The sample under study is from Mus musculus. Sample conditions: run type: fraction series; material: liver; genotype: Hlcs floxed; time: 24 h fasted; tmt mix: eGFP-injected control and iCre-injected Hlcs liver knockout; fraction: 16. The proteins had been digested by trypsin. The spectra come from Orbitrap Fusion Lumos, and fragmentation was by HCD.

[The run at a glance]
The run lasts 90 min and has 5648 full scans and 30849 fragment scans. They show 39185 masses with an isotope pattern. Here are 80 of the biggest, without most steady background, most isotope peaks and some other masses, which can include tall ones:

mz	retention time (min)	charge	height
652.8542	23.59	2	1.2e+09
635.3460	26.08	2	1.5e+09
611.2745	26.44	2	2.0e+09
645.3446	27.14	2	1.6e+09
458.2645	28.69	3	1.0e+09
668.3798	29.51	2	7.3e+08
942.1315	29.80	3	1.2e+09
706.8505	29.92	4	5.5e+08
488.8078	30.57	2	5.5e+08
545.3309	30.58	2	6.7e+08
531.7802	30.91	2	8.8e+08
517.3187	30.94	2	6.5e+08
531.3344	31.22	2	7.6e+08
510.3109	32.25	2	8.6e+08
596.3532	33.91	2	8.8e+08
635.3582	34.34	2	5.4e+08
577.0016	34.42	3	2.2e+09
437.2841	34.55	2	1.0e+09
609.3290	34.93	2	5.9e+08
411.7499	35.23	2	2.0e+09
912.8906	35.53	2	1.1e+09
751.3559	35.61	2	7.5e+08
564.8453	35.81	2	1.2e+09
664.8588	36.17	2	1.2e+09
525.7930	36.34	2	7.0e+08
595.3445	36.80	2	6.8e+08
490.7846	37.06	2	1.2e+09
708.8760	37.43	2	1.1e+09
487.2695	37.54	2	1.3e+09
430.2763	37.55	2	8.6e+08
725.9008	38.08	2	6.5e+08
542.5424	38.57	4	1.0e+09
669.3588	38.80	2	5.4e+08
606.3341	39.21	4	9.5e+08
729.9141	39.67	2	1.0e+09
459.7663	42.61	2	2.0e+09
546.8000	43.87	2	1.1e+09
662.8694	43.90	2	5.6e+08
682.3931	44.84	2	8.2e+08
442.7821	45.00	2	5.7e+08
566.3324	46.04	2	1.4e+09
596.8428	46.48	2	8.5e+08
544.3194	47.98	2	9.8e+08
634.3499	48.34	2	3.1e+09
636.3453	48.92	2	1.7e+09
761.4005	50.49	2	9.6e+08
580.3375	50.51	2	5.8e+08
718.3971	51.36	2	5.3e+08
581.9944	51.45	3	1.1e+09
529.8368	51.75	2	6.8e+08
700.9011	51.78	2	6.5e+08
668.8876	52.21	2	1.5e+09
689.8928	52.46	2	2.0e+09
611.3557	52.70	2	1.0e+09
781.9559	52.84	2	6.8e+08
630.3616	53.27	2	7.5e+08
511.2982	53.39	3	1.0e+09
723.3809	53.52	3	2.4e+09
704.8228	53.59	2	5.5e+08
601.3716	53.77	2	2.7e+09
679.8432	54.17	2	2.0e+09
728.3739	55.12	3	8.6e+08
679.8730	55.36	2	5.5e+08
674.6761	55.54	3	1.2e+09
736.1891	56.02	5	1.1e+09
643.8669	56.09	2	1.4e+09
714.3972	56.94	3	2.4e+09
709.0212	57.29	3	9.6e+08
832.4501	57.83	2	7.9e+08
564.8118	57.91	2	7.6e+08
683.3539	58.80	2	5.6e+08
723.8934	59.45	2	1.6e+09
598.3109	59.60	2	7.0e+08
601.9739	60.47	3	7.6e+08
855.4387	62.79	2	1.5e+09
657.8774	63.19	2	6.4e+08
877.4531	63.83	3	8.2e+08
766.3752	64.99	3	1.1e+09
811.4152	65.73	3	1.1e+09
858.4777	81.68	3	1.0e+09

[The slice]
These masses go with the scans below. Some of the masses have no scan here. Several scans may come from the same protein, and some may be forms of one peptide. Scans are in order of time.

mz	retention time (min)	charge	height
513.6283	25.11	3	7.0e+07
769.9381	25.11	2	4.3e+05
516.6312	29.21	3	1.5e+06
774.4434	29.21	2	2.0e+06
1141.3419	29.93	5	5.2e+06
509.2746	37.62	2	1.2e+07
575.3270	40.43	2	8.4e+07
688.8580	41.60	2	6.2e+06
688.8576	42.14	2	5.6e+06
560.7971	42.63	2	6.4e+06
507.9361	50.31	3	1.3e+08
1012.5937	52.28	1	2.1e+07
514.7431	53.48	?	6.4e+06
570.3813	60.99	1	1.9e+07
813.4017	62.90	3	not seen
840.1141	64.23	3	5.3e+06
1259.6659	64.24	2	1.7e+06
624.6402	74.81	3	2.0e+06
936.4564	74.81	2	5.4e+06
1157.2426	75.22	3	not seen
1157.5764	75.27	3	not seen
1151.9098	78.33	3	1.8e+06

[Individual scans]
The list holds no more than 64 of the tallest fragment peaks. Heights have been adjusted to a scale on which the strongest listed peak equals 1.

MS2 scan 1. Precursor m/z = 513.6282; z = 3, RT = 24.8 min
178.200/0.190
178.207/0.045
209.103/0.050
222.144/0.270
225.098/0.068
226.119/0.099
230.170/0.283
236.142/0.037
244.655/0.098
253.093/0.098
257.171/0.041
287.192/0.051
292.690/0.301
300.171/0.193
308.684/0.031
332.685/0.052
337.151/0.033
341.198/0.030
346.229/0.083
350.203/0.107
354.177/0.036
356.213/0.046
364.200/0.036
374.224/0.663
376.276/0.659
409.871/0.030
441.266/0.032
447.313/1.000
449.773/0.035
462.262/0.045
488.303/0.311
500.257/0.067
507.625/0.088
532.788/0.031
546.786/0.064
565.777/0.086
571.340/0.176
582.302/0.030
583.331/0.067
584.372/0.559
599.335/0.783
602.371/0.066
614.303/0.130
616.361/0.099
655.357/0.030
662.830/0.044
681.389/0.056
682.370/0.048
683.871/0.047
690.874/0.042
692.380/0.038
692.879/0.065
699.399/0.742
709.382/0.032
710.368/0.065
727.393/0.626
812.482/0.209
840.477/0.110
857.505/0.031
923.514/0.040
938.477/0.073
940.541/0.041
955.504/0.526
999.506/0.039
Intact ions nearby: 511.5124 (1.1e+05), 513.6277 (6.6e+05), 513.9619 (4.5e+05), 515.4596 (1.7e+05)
Leading candidate: (tmt)-GSPQQIDHAK(tmt)
Estimated confidence: confident, 99%
From: Far upstream element-binding protein 2 (Khsrp, Q3U0V1)
Fragment matches:
y1 +K(tmt) 376.276
y2 +A 447.313
y3 +H 584.372
y3^2 292.690
y4 +D 699.399
y4^2 350.203
y5 +I 812.482
y6 +Q 940.541
y8^2 +PQ 583.331
b1 +(tmt)-G 287.192
b2 +S 374.224
b4 +PQ 599.335
b5 +Q 727.393
b6 +I 840.477
b7 +D 955.504
b8^2 +H 546.786
b9^2 +A 582.302
y4-18 681.389
y4-17 682.370
y4-18^2 341.198
y6-17 923.514
y6-17^2 462.262
b2-18 356.213
b5-18 709.382
b5-17 710.368
b7-17 938.477
a2 346.229
a4 571.340
parent-18^3 507.625
int(HA) 209.103
int(DH-28) 225.098
int(PQ) 226.119
int(DH) 253.093
int(PQQ) 354.177
intact tag 230.170

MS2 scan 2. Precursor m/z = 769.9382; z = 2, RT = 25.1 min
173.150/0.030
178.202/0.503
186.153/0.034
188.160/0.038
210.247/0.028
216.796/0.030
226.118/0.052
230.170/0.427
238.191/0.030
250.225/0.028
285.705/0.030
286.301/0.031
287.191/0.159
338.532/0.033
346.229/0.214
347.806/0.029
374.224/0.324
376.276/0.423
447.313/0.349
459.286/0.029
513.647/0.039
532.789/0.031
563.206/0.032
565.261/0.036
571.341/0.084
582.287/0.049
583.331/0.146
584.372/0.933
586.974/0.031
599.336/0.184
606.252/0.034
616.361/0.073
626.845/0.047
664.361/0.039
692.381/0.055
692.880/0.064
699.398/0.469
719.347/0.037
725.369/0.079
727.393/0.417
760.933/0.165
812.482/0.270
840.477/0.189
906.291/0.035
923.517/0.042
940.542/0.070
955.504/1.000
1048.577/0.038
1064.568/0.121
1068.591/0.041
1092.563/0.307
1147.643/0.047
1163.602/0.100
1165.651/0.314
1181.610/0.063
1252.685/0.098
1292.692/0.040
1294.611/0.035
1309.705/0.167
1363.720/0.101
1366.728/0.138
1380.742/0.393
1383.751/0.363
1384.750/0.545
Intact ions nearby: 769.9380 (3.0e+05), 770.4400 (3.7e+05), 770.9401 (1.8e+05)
The same neutral mass as scan 1, at another charge and at about the same time. Shared peaks include scan 1's b7, y1, y2, y3, y4, y5, y6 and y8^2.
Leading candidate: (tmt)-GSPQQIDHAK(tmt)
Estimated confidence: confident, 99%
From: Far upstream element-binding protein 2 (Khsrp, Q3U0V1)
Fragment matches:
y1 +K(tmt) 376.276
y2 +A 447.313
y3 +H 584.372
y4 +D 699.398
y5 +I 812.482
y6 +Q 940.542
y7 +Q 1068.591
y8 +P 1165.651
y8^2 583.331
y9 +S 1252.685
y9^2 626.845
b1 +(tmt)-G 287.191
b2 +S 374.224
b4 +PQ 599.336
b5 +Q 727.393
b6 +I 840.477
b7 +D 955.504
b8 +H 1092.563
b9 +A 1163.602
y6-17 923.517
y8-18 1147.643
a2 346.229
a4 571.341
a8 1064.568
parent-18^2 760.933
int(PQ) 226.118
int(PQQID) 582.287
int(PQQIDH) 719.347
intact tag 230.170

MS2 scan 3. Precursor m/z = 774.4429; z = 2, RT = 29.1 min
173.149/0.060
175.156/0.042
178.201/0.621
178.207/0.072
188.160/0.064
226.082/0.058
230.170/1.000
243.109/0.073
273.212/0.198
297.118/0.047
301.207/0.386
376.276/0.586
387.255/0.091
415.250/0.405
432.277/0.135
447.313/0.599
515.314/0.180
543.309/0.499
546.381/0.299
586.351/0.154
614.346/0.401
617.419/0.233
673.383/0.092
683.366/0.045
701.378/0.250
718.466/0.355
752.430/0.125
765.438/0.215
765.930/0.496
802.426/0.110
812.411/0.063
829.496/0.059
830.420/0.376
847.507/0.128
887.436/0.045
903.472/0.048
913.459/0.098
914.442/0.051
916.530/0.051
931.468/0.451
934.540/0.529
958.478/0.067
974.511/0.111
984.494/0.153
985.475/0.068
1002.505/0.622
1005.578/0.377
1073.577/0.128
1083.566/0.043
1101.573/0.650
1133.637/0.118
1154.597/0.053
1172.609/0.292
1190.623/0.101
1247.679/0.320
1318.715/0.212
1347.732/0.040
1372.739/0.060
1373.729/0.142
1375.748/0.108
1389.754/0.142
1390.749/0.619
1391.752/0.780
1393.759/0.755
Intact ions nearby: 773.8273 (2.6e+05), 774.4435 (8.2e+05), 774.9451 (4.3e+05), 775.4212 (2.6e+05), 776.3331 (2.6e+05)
Leading candidate: (tmt)-ANQASETAVAK(tmt)
Estimated confidence: confident, 99%
From: ATP-citrate synthase (Acly, Q91V92)
Fragment matches:
y1 +K(tmt) 376.276
y2 +A 447.313
y3 +V 546.381
y4 +A 617.419
y5 +T 718.466
y6 +E 847.507
y7 +S 934.540
y8 +A 1005.578
y9 +Q 1133.637
y10 +N 1247.679
b1 +(tmt)-A 301.207
b2 +N 415.250
b3 +Q 543.309
b4 +A 614.346
b5 +S 701.378
b6 +E 830.420
b7 +T 931.468
b8 +A 1002.505
b9 +V 1101.573
b10 +A 1172.609
y6-18 829.496
y7-18 916.530
b5-18 683.366
b6-18 812.411
b7-18 913.459
b7-17 914.442
b8-18 984.494
b8-17 985.475
b9-18 1083.566
b10-18 1154.597
a1 273.212
a2 387.255
a3 515.314
a4 586.351
a5 673.383
a6 802.426
a7 903.472
a8 974.511
a9 1073.577
parent-18^2 765.438
parent-17^2 765.930
int(NQ) 243.109
intact tag 230.170

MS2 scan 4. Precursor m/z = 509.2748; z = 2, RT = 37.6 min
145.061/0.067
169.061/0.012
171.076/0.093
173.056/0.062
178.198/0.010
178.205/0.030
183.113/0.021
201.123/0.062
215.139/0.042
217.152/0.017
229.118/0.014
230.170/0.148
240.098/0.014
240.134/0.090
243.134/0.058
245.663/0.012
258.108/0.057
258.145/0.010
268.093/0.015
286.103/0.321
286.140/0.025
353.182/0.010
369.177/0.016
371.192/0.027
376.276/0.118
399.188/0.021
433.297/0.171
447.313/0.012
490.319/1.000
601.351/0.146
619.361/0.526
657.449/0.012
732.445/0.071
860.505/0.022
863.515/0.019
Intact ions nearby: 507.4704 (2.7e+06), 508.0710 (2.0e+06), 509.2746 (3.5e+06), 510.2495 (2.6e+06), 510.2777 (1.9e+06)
Leading candidate: (ac)-AGDLEGGK(tmt)
Estimated confidence: confident, 99%
From: COMM domain-containing protein 1 (Commd1, Q8K4M5)
Fragment matches:
y1 +K(tmt) 376.276
y2 +G 433.297
y3 +G 490.319
y4 +E 619.361
y5 +L 732.445
b2 +(ac)-AG 171.076
b3 +D 286.103
b4 +L 399.188
y4-18 601.351
b3-18 268.093
a3 258.108
a4 371.192
int(GD-28) 145.061
int(GD) 173.056
int(DL-28) 201.123
int(LE-28) 215.139
int(DL) 229.118
int(LE) 243.134
int(GDL) 286.140
intact tag 230.170

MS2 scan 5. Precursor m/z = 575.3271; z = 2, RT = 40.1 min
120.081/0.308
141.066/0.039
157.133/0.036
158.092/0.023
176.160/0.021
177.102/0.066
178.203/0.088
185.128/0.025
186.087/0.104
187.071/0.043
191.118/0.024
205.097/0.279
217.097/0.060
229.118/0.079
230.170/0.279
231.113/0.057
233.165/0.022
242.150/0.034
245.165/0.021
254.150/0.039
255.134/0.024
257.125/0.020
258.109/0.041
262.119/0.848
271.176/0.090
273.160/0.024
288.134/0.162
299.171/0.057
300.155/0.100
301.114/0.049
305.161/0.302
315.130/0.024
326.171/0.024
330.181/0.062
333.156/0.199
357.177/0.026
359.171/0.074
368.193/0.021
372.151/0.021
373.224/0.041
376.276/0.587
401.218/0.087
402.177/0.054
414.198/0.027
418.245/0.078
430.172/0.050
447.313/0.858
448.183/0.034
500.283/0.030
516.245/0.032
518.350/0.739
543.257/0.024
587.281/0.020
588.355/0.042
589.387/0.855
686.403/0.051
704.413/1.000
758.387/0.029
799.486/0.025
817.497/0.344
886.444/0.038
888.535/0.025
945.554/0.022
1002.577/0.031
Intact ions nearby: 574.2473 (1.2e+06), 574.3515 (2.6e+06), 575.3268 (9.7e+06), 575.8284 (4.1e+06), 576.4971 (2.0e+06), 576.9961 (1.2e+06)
Leading candidate: FGGALDAAAK(tmt)
Estimated confidence: confident, 99%
From: ATP-citrate synthase (Acly, Q91V92)
Fragment matches:
y1 +K(tmt) 376.276
y2 +A 447.313
y3 +A 518.350
y4 +A 589.387
y5 +D 704.413
y6 +L 817.497
y7 +A 888.535
y8 +G 945.554
y9 +G 1002.577
b2 +FG 205.097
b3 +G 262.119
b4 +A 333.156
y5-18 686.403
y6-18 799.486
b6-18 543.257
a2 177.102
a4 305.161
int(AL-28) 157.133
int(AL) 185.128
int(GGA) 186.087
int(DA) 187.071
int(LD) 229.118
int(GAL) 242.150
int(DAA) 258.109
int(GGAL) 299.171
int(ALD) 300.155
int(GALD) 357.177
immonium F 120.081
intact tag 230.170

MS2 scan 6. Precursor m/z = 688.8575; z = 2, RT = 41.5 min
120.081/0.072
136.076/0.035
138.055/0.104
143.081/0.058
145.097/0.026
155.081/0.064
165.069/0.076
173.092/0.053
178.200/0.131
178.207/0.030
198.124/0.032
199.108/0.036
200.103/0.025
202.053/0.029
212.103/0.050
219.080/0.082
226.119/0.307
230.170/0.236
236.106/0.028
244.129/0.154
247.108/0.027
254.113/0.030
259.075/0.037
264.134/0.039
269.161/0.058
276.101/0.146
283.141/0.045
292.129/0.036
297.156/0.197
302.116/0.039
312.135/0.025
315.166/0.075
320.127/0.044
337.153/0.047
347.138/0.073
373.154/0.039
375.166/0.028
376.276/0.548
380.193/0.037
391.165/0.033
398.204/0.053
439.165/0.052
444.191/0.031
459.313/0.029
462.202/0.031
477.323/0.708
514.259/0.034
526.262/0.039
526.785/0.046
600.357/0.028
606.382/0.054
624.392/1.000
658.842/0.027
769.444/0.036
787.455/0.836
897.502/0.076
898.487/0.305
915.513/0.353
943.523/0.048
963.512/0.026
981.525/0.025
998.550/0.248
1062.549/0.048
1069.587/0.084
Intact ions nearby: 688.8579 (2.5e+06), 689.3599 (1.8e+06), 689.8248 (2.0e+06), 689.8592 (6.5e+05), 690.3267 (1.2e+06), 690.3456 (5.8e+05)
Leading candidate: AATAM(ox)QYFTK(tmt)
Estimated confidence: confident, 99%
From: GTP cyclohydrolase 1 (Gch1, Q05915)
Fragment matches:
y1 +K(tmt) 376.276
y2 +T 477.323
y3 +F 624.392
y4 +Y 787.455
y5 +Q 915.513
y6 +M(ox) 1062.549
b2 +AA 143.081
b3 +T 244.129
b4 +A 315.166
b5 +M(ox) 462.202
y2-18 459.313
y3-18 606.382
y4-18 769.444
y5-18 897.502
y5-17 898.487
y6-64 998.550
y7-64 1069.587
b3-18 226.119
b4-18 297.156
b5-64 398.204
b5-18 444.191
b6-64 526.262
int(AT-28) 145.097
int(AT-18) 155.081
int(AT) 173.092
int(AM(ox)) 219.080
int(QY-28) 264.134
int(M(ox)Q) 276.101
int(QY) 292.129
int(TAM(ox)-18) 302.116
int(TAM(ox)) 320.127
int(AM(ox)Q) 347.138
int(ATAM(ox)) 391.165
int(M(ox)QY) 439.165
immonium F 120.081
immonium Y 136.076
intact tag 230.170

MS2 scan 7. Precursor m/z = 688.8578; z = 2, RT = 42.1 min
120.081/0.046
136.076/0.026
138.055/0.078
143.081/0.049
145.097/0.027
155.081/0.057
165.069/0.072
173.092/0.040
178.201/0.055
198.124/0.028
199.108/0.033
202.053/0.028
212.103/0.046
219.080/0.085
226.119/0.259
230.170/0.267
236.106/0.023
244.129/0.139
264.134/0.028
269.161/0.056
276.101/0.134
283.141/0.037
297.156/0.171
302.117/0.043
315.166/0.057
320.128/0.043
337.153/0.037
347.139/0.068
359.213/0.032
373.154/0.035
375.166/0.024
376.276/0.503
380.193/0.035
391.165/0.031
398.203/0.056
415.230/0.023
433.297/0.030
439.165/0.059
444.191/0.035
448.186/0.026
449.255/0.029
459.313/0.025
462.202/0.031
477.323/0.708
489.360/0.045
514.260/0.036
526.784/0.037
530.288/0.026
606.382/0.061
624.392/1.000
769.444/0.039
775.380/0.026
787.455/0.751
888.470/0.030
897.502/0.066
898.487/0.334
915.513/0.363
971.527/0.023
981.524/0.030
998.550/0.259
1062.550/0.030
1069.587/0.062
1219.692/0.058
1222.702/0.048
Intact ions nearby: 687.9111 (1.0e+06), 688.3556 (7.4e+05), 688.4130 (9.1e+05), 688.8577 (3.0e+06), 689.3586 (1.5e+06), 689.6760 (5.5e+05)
The same precursor as scan 6. The peaks in common include scan 6's b4, b5, y1, y2, y3, y4, y5 and y6.
Leading candidate: AATAM(ox)QYFTK(tmt)
Estimated confidence: confident, 99%
From: GTP cyclohydrolase 1 (Gch1, Q05915)
Fragment matches:
y1 +K(tmt) 376.276
y2 +T 477.323
y3 +F 624.392
y4 +Y 787.455
y5 +Q 915.513
y6 +M(ox) 1062.550
b2 +AA 143.081
b3 +T 244.129
b4 +A 315.166
b5 +M(ox) 462.202
y2-18 459.313
y3-18 606.382
y4-18 769.444
y5-18 897.502
y5-17 898.487
y5-18^2 449.255
y6-64 998.550
y7-64 1069.587
b3-18 226.119
b4-18 297.156
b5-64 398.203
b5-18 444.191
int(AT-28) 145.097
int(AT-18) 155.081
int(AT) 173.092
int(AM(ox)) 219.080
int(M(ox)Q) 276.101
int(TAM(ox)-18) 302.117
int(TAM(ox)) 320.128
int(AM(ox)Q) 347.139
int(ATAM(ox)) 391.165
int(M(ox)QY) 439.165
int(TAM(ox)Q) 448.186
immonium F 120.081
immonium Y 136.076
intact tag 230.170

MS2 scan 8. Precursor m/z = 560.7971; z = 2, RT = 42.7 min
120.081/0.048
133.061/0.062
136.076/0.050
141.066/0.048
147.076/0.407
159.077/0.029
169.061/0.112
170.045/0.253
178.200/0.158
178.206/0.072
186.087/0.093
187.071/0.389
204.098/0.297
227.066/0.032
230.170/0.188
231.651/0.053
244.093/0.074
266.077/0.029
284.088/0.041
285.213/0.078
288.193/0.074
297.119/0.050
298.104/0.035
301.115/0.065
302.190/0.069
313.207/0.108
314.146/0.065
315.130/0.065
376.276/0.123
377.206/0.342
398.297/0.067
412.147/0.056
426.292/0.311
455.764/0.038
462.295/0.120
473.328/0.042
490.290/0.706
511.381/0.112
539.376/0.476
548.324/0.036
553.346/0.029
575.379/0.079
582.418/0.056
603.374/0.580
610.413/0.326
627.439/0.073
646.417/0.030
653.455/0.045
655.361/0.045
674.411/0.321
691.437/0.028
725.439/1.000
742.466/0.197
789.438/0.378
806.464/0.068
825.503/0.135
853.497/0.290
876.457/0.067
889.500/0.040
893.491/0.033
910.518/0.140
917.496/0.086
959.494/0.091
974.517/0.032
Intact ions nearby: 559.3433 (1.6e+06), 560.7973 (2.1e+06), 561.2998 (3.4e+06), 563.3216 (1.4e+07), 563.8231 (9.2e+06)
Leading candidate: (tmt)-M(ox)LLADQGQ
Estimated confidence: confident, 99%
From: Glutathione S-transferase P 1 (Gstp1, P19157) (or a close relative)
Fragment matches:
y1 +Q 147.076
y2 +G 204.098
b1 +(tmt)-M(ox) 377.206
b2 +L 490.290
b3 +L 603.374
b4 +A 674.411
b5 +D 789.438
b6 +Q 917.496
b7 +G 974.517
y2-18 186.087
y2-17 187.071
y3-18 314.146
y3-17 315.130
b2-64 426.292
b3-64 539.376
b4-64 610.413
b5-64 725.439
b6-64 853.497
b7-64 910.518
a2 462.295
a3 575.379
a4 646.417
a6 889.500
int(DQG) 301.115
intact tag 230.170

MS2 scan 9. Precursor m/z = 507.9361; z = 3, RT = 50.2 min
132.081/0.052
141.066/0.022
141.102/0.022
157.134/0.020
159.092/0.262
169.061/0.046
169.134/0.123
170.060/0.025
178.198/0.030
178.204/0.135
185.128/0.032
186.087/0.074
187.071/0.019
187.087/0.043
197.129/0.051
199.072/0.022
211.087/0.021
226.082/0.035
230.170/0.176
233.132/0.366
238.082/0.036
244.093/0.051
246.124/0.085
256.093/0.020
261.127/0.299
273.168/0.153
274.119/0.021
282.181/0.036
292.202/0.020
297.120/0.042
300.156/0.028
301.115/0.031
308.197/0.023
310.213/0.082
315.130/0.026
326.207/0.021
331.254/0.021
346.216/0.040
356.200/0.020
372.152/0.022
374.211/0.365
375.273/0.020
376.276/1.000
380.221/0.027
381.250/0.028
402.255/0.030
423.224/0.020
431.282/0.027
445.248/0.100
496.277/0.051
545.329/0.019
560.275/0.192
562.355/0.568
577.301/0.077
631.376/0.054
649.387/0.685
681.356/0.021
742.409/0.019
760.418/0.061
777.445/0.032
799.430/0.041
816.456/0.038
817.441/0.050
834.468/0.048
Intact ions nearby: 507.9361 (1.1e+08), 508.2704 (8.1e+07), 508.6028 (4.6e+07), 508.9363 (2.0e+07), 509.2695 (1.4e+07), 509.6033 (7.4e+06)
Leading candidate: M(ox)LLADQGQSWK(tmt)
Estimated confidence: confident, 99%
From: Glutathione S-transferase P 1 (Gstp1, P19157) (or a close relative)
Fragment matches:
y1 +K(tmt) 376.276
y2 +W 562.355
y3 +S 649.387
y4 +Q 777.445
y5 +G 834.468
b2 +M(ox)L 261.127
b3 +L 374.211
b4 +A 445.248
b5 +D 560.275
y2-17 545.329
y2-17^2 273.168
y3-18 631.376
y4-17 760.418
y4-18^2 380.221
y5-18 816.456
y5-17 817.441
b2-64 197.129
b3-64 310.213
b3-18 356.200
b4-64 381.250
b5-64 496.277
b7-64 681.356
a2 233.132
a3 346.216
int(LA-28) 157.134
int(LA) 185.128
int(QG) 186.087
int(AD) 187.071
int(DQ) 244.093
int(SW-28) 246.124
int(SW) 274.119
int(LAD) 300.156
int(DQG) 301.115
int(ADQ) 315.130
int(ADQG) 372.152
immonium W 159.092
intact tag 230.170

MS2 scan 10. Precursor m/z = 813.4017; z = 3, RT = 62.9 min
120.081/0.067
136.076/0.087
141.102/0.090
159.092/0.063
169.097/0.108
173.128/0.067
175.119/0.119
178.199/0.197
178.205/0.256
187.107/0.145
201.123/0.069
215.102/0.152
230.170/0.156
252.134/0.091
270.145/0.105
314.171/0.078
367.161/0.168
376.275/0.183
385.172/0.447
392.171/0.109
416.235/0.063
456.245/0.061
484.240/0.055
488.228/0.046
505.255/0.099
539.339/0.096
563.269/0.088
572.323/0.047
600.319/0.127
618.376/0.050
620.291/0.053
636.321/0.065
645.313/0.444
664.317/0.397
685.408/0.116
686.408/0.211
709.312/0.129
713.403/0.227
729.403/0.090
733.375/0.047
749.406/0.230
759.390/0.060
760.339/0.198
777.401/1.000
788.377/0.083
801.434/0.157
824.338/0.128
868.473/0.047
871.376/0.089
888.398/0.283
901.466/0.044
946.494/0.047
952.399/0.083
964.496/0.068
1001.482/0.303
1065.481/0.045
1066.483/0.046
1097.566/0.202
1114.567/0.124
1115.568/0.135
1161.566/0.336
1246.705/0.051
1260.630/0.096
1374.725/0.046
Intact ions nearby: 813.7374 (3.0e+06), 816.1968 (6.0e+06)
Leading candidate: (tmt)-GEM(ox)TLPATDVLLQDGM(ox)LGC(cam)R
Estimated confidence: confident, 99%
From: 60 kDa lysophospholipase (Aspg, A0JNU3)
Fragment matches:
y1 +R 175.119
y3 +GC(cam) 392.171
y4 +L 505.255
y6 +GM(ox) 709.312
y7 +D 824.338
y8 +Q 952.399
y9 +L 1065.481
b2 +(tmt)-GE 416.235
b3 +M(ox) 563.269
b4 +T 664.317
b5 +L 777.401
b9 1161.566
b10 +V 1260.630
y4-17 488.228
y6-64 645.313
y7-64 760.339
y8-64 888.398
y9-64 1001.482
y10-64 1114.567
b4-64 600.319
b5-64 713.403
b5-18 759.390
b9-64 1097.566
a4 636.321
a5 749.406
int(PAT-18) 252.134
int(PAT) 270.145
int(PATD) 385.172
int(PATDV) 484.240
intact tag 230.170
y9 iso1 1066.483
y10-64 iso1 1115.568

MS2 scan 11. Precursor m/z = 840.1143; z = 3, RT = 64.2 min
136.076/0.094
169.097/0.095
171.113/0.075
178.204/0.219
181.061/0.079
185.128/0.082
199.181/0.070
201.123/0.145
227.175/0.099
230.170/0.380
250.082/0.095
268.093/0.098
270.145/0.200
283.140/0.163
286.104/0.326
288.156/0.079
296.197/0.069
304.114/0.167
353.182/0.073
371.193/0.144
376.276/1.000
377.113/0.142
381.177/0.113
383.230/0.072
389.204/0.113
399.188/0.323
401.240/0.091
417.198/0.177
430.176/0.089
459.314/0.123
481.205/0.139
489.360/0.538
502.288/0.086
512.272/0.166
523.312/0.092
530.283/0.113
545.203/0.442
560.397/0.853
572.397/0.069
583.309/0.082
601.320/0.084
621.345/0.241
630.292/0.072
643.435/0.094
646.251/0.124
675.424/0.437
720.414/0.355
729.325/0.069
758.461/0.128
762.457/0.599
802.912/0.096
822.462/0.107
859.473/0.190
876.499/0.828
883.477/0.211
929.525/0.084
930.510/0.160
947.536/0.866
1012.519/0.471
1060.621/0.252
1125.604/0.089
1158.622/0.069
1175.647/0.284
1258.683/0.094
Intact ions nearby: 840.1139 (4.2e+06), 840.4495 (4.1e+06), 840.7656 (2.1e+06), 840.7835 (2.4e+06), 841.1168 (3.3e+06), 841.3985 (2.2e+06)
Leading candidate: ESSLILAVTPANM(ox)DLANSDALK(tmt)
Estimated confidence: probable, 90%
Other contenders: ESSLILAVTP(ox)ANMDLANSDALK(tmt) (unlikely, 5%)
From: Dynamin-2 (Dnm2, P39054)
Fragment matches (best match):
y1 +K(tmt) 376.276
y2 +L 489.360
y3 +A 560.397
y4 +D 675.424
y5 +S 762.457
y6 +N 876.499
y7 +A 947.536
y8 +L 1060.621
y9 +D 1175.647
y13^2 802.912
b3 +ESS 304.114
b4 +L 417.198
b5 +I 530.283
y6-17 859.473
y7-18 929.525
y7-17 930.510
y9-17 1158.622
y10-64 1258.683
b3-18 286.104
b4-18 399.188
b5-18 512.272
a4 389.204
a5 502.288
int(PA) 169.097
int(AV) 171.113
int(LA) 185.128
int(LI-28) 199.181
int(SL) 201.123
int(LI) 227.175
int(TPA) 270.145
int(PAN) 283.140
int(SSL) 288.156
int(NM(ox)D) 377.113
int(SSLI) 401.240
int(PANM(ox)) 430.176
int(PANM(ox)D) 545.203
intact tag 230.170

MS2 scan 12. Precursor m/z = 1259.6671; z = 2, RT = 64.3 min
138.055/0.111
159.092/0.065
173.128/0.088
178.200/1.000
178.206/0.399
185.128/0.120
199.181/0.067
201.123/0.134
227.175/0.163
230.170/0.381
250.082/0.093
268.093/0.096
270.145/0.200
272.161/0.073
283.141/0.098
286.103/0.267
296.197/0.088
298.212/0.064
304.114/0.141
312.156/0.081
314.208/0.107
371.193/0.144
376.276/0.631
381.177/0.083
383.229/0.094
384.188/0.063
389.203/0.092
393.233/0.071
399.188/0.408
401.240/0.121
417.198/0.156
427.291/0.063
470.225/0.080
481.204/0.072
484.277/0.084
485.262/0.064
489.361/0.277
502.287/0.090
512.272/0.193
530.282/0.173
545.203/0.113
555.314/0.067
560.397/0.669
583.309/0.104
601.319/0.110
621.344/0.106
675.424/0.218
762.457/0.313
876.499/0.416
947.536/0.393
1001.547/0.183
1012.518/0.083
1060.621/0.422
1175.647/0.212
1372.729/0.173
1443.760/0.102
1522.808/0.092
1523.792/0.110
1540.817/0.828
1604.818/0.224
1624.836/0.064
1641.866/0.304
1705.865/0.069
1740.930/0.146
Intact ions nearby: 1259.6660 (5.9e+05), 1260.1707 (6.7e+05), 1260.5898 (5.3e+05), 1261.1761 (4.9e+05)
The same neutral mass as scan 11, at another charge and at about the same time. The peaks in common include that scan's y2, y3, y4, y5, y6, y7, y8 and y9.
Leading candidate: ESSLILAVTPANM(ox)DLANSDALK(tmt)
Estimated confidence: probable, 90%
Other contenders: ESSLIALVTPANM(ox)DLANSDALK(tmt) (unlikely, 5%)
From: Dynamin-2 (Dnm2, P39054)
Fragment matches (best match):
y1 +K(tmt) 376.276
y2 +L 489.361
y3 +A 560.397
y4 +D 675.424
y5 +S 762.457
y6 +N 876.499
y7 +A 947.536
y8 +L 1060.621
y9 +D 1175.647
y13 1604.818
y14 +T 1705.865
b3 +ESS 304.114
b4 +L 417.198
b5 +I 530.282
y11-64 1372.729
y12-64 1443.760
y13-64 1540.817
y14-64 1641.866
y15-64 1740.930
b3-18 286.103
b4-18 399.188
b5-18 512.272
b16-18 1624.836
a4 389.203
a5 502.287
int(SL-28) 173.128
int(LA) 185.128
int(LI-28) 199.181
int(SL) 201.123
int(LI) 227.175
int(TPA) 270.145
int(AVT) 272.161
int(PAN) 283.141
int(SLI-18) 296.197
int(ILA) 298.212
int(SLI) 314.208
int(TPAN) 384.188
int(SSLI) 401.240
int(SLIL) 427.291
int(PANM(ox)D) 545.203
intact tag 230.170

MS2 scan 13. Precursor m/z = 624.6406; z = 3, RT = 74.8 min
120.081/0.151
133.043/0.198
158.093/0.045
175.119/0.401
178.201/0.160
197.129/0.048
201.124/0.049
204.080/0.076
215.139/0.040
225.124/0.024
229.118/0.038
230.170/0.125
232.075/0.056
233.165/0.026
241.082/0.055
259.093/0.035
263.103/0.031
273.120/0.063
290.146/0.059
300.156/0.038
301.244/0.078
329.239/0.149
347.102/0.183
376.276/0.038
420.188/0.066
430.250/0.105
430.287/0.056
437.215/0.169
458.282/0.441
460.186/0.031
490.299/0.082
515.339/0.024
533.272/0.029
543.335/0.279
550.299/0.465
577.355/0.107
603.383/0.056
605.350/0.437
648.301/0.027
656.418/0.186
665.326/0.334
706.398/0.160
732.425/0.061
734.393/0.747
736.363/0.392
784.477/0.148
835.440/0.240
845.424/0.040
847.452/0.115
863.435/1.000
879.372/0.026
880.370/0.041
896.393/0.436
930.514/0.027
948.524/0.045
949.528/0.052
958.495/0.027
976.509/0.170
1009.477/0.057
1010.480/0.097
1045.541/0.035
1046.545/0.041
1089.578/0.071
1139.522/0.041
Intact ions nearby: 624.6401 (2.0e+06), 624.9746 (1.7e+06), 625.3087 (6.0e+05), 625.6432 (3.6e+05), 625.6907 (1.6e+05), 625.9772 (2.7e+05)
Leading candidate: (tmt)-VEFEELC(cam)ADLFDR
Estimated confidence: confident, 99%
From: Hypoxia up-regulated protein 1 (Hyou1, Q9JKR6)
Fragment matches:
y1 +R 175.119
y2 +D 290.146
y3 +F 437.215
y4 +L 550.299
y5 +D 665.326
y6 +A 736.363
y7 +C(cam) 896.393
y8 +L 1009.477
b1 +(tmt)-V 329.239
b2 +E 458.282
b3 +F 605.350
b4 +E 734.393
b5 +E 863.435
y1-17 158.093
y2-17 273.120
y3-17 420.188
y4-17 533.272
y5-17 648.301
y7-17 879.372
b5-18 845.424
a1 301.244
a2 430.287
a3 577.355
a4 706.398
a5 835.440
int(DL-28) 201.124
int(C(cam)A-28) 204.080
int(DL) 229.118
int(C(cam)A) 232.075
int(EE-18) 241.082
int(EE) 259.093
int(FD) 263.103
int(ADL) 300.156
int(C(cam)AD) 347.102
int(LC(cam)AD) 460.186
immonium F 120.081
immonium C(cam) 133.043
intact tag 230.170
Probably mixed in: (tmt)-AELIQLEDEITTLR, charge 3, m/z 625.02; its peaks: b2 430.250, y4 490.299, b3 543.335, y5 603.383, b4 656.418, y6 732.425, b5 784.477, y7 847.452, y9 1089.578

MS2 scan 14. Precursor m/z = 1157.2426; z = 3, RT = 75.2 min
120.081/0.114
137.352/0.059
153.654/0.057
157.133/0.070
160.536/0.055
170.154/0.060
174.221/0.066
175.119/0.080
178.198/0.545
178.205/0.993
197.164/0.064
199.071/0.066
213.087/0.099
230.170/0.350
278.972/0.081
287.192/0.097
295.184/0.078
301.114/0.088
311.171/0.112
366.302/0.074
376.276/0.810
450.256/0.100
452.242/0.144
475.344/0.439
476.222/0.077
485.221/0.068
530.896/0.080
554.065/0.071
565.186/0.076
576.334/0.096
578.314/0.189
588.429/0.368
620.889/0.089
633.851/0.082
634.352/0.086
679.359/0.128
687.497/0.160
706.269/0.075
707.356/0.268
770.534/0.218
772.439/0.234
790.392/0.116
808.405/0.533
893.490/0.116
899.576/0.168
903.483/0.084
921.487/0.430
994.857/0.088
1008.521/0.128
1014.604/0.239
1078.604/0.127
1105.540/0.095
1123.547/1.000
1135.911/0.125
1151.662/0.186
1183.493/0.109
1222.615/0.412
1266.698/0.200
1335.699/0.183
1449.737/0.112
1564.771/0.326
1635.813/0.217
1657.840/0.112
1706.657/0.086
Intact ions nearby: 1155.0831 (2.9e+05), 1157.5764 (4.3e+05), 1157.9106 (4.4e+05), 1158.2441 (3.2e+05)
Leading candidate: (tmt)-GYQETISDVLNDAIFDEDHDEM(ox)VIVK(tmt)
Estimated confidence: confident, 99%
From: GTP cyclohydrolase 1 (Gch1, Q05915)
Fragment matches:
y1 +K(tmt) 376.276
y2 +V 475.344
y3 +I 588.429
y4 +V 687.497
y7 +DEM(ox) 1078.604
b1 +(tmt)-G 287.192
b2 +Y 450.256
b3 +Q 578.314
b4 +E 707.356
b5 +T 808.405
b6 +I 921.487
b7 +S 1008.521
b8 +D 1123.547
b9 +V 1222.615
b10 +L 1335.699
b11 +N 1449.737
b12 +D 1564.771
b13 +A 1635.813
y5-64 770.534
y6-64 899.576
y7-64 1014.604
y8-64 1151.662
y9-64 1266.698
b5-18 790.392
b6-18 903.483
b8-18 1105.540
a4 679.359
a6 893.490
parent-64^3 1135.911
int(NDA) 301.114
immonium F 120.081
intact tag 230.170

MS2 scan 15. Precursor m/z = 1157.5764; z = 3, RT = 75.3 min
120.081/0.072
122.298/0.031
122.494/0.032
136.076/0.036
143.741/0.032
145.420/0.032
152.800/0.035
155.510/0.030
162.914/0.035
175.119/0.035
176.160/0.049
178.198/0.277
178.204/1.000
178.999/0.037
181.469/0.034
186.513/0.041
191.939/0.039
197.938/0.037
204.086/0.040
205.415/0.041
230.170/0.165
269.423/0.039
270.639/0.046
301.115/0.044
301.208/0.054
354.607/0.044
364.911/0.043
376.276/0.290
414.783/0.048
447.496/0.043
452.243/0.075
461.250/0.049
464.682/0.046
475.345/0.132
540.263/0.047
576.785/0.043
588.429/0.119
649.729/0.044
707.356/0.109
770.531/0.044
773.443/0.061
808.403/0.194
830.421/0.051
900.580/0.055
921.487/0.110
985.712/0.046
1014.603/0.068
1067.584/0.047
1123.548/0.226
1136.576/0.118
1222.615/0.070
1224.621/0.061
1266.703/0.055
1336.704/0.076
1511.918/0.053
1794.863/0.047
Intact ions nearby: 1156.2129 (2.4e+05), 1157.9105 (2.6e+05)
Leading candidate: (tmt)-GYQETISDVLNDAIFDEDHDEM(ox)VIVK(tmt) picked at isotope +1
Estimated confidence: probable, 85%
Other contenders: other (unlikely, 15%)
From: GTP cyclohydrolase 1 (Gch1, Q05915)
Fragment matches:
y1 +K(tmt) 376.276
y2 +V 475.345
y3 +I 588.429
b4 707.356
b5 +T 808.403
b6 +I 921.487
b8 +SD 1123.548
b9 +V 1222.615
y5-64 770.531
y7-64 1014.603
int(NDA) 301.115
immonium F 120.081
immonium Y 136.076
intact tag 230.170

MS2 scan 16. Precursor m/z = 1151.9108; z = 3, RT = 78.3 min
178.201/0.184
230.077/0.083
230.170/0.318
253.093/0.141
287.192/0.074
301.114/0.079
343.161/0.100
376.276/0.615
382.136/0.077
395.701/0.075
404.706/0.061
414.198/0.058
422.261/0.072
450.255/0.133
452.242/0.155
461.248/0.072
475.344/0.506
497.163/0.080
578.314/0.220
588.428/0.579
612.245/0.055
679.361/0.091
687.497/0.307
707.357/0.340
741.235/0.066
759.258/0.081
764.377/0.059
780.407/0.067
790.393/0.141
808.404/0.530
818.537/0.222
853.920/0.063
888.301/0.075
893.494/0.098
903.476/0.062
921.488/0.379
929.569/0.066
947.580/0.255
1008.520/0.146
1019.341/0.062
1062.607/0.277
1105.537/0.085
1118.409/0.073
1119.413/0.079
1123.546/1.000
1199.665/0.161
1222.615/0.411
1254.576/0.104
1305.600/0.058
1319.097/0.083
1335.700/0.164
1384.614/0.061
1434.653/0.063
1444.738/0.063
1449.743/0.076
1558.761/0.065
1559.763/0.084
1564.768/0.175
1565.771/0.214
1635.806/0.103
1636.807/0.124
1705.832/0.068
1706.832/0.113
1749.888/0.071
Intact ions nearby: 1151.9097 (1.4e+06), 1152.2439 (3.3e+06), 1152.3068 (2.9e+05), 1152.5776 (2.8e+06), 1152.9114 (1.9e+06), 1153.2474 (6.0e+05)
Relative to scan 14, the neutral mass is about 16.00 Da lighter. Recurring here: scan 14's b10, b11, b12, b13, y1, y2, y3 and y4. Moved by the same mass: scan 14's y7 to 1062.607.
Leading candidate: (tmt)-GYQETISDVLNDAIFDEDHDEMVIVK(tmt)
Estimated confidence: confident, 99%
From: GTP cyclohydrolase 1 (Gch1, Q05915)
Fragment matches:
y1 +K(tmt) 376.276
y2 +V 475.344
y3 +I 588.428
y4 +V 687.497
y5 +M 818.537
y6 +E 947.580
y7 +D 1062.607
y8 +H 1199.665
y11 +DED 1558.761
y12 +F 1705.832
b1 +(tmt)-G 287.192
b2 +Y 450.255
b3 +Q 578.314
b4 +E 707.357
b5 +T 808.404
b6 +I 921.488
b7 +S 1008.520
b8 +D 1123.546
b9 +V 1222.615
b10 +L 1335.700
b11 +N 1449.743
b12 +D 1564.768
b13 +A 1635.806
y6-18 929.569
b5-18 790.393
b6-18 903.476
b8-18 1105.537
a2 422.261
a4 679.361
a5 780.407
a6 893.494
int(ND) 230.077
int(DH) 253.093
int(NDA) 301.114
int(LND) 343.161
int(EDH) 382.136
int(LNDA) 414.198
int(DEDH) 497.163
intact tag 230.170
y11 iso1 1559.763
b12 iso1 1565.771
b13 iso1 1636.807
y12 iso1 1706.832

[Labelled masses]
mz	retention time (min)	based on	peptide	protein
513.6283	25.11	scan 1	(tmt)-GSPQQIDHAK(tmt)	Khsrp
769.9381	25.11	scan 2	(tmt)-GSPQQIDHAK(tmt)	Khsrp
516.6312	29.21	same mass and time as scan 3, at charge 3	(tmt)-ANQASETAVAK(tmt)	Acly
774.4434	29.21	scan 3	(tmt)-ANQASETAVAK(tmt)	Acly
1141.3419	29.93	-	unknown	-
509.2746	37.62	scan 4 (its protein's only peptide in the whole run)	(ac)-AGDLEGGK(tmt)	Commd1 (rests on one peptide)
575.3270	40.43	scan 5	FGGALDAAAK(tmt)	Acly
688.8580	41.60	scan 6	AATAM(ox)QYFTK(tmt)	Gch1
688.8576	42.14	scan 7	AATAM(ox)QYFTK(tmt)	Gch1
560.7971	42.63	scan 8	(tmt)-M(ox)LLADQGQ	Gstp1 (or a close relative)
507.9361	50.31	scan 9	M(ox)LLADQGQSWK(tmt)	Gstp1 (or a close relative)
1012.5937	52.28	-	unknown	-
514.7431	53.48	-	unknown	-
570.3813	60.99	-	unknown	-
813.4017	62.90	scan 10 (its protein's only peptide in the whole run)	(tmt)-GEM(ox)TLPATDVLLQDGM(ox)LGC(cam)R	Aspg (rests on one peptide)
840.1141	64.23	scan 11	ESSLILAVTPANM(ox)DLANSDALK(tmt) (site uncertain)	Dnm2
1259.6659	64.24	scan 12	ESSLILAVTPANM(ox)DLANSDALK(tmt)	Dnm2
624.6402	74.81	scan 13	(tmt)-VEFEELC(cam)ADLFDR	Hyou1
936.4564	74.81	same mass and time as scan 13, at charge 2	(tmt)-VEFEELC(cam)ADLFDR	Hyou1
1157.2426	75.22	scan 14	(tmt)-GYQETISDVLNDAIFDEDHDEM(ox)VIVK(tmt)	Gch1
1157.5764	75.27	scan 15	(tmt)-GYQETISDVLNDAIFDEDHDEM(ox)VIVK(tmt) picked at isotope +1	Gch1
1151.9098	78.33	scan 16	(tmt)-GYQETISDVLNDAIFDEDHDEMVIVK(tmt)	Gch1

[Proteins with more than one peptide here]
- Scans 3 and 5: 2 peptides of ATP-citrate synthase (Acly, Q91V92). These scans cover residues 755-765 and 925-934 of its 1091 residues.
- Scans 6, 7, 14, 15 and 16: 2 peptides of GTP cyclohydrolase 1 (Gch1, Q05915). These scans cover residues 89-124 of its 241 residues.
- Scans 8 and 9: 2 peptides of Glutathione S-transferase P 1 (Gstp1, P19157). These scans cover residues 20-30 of its 210 residues. Each could also come from a close relative.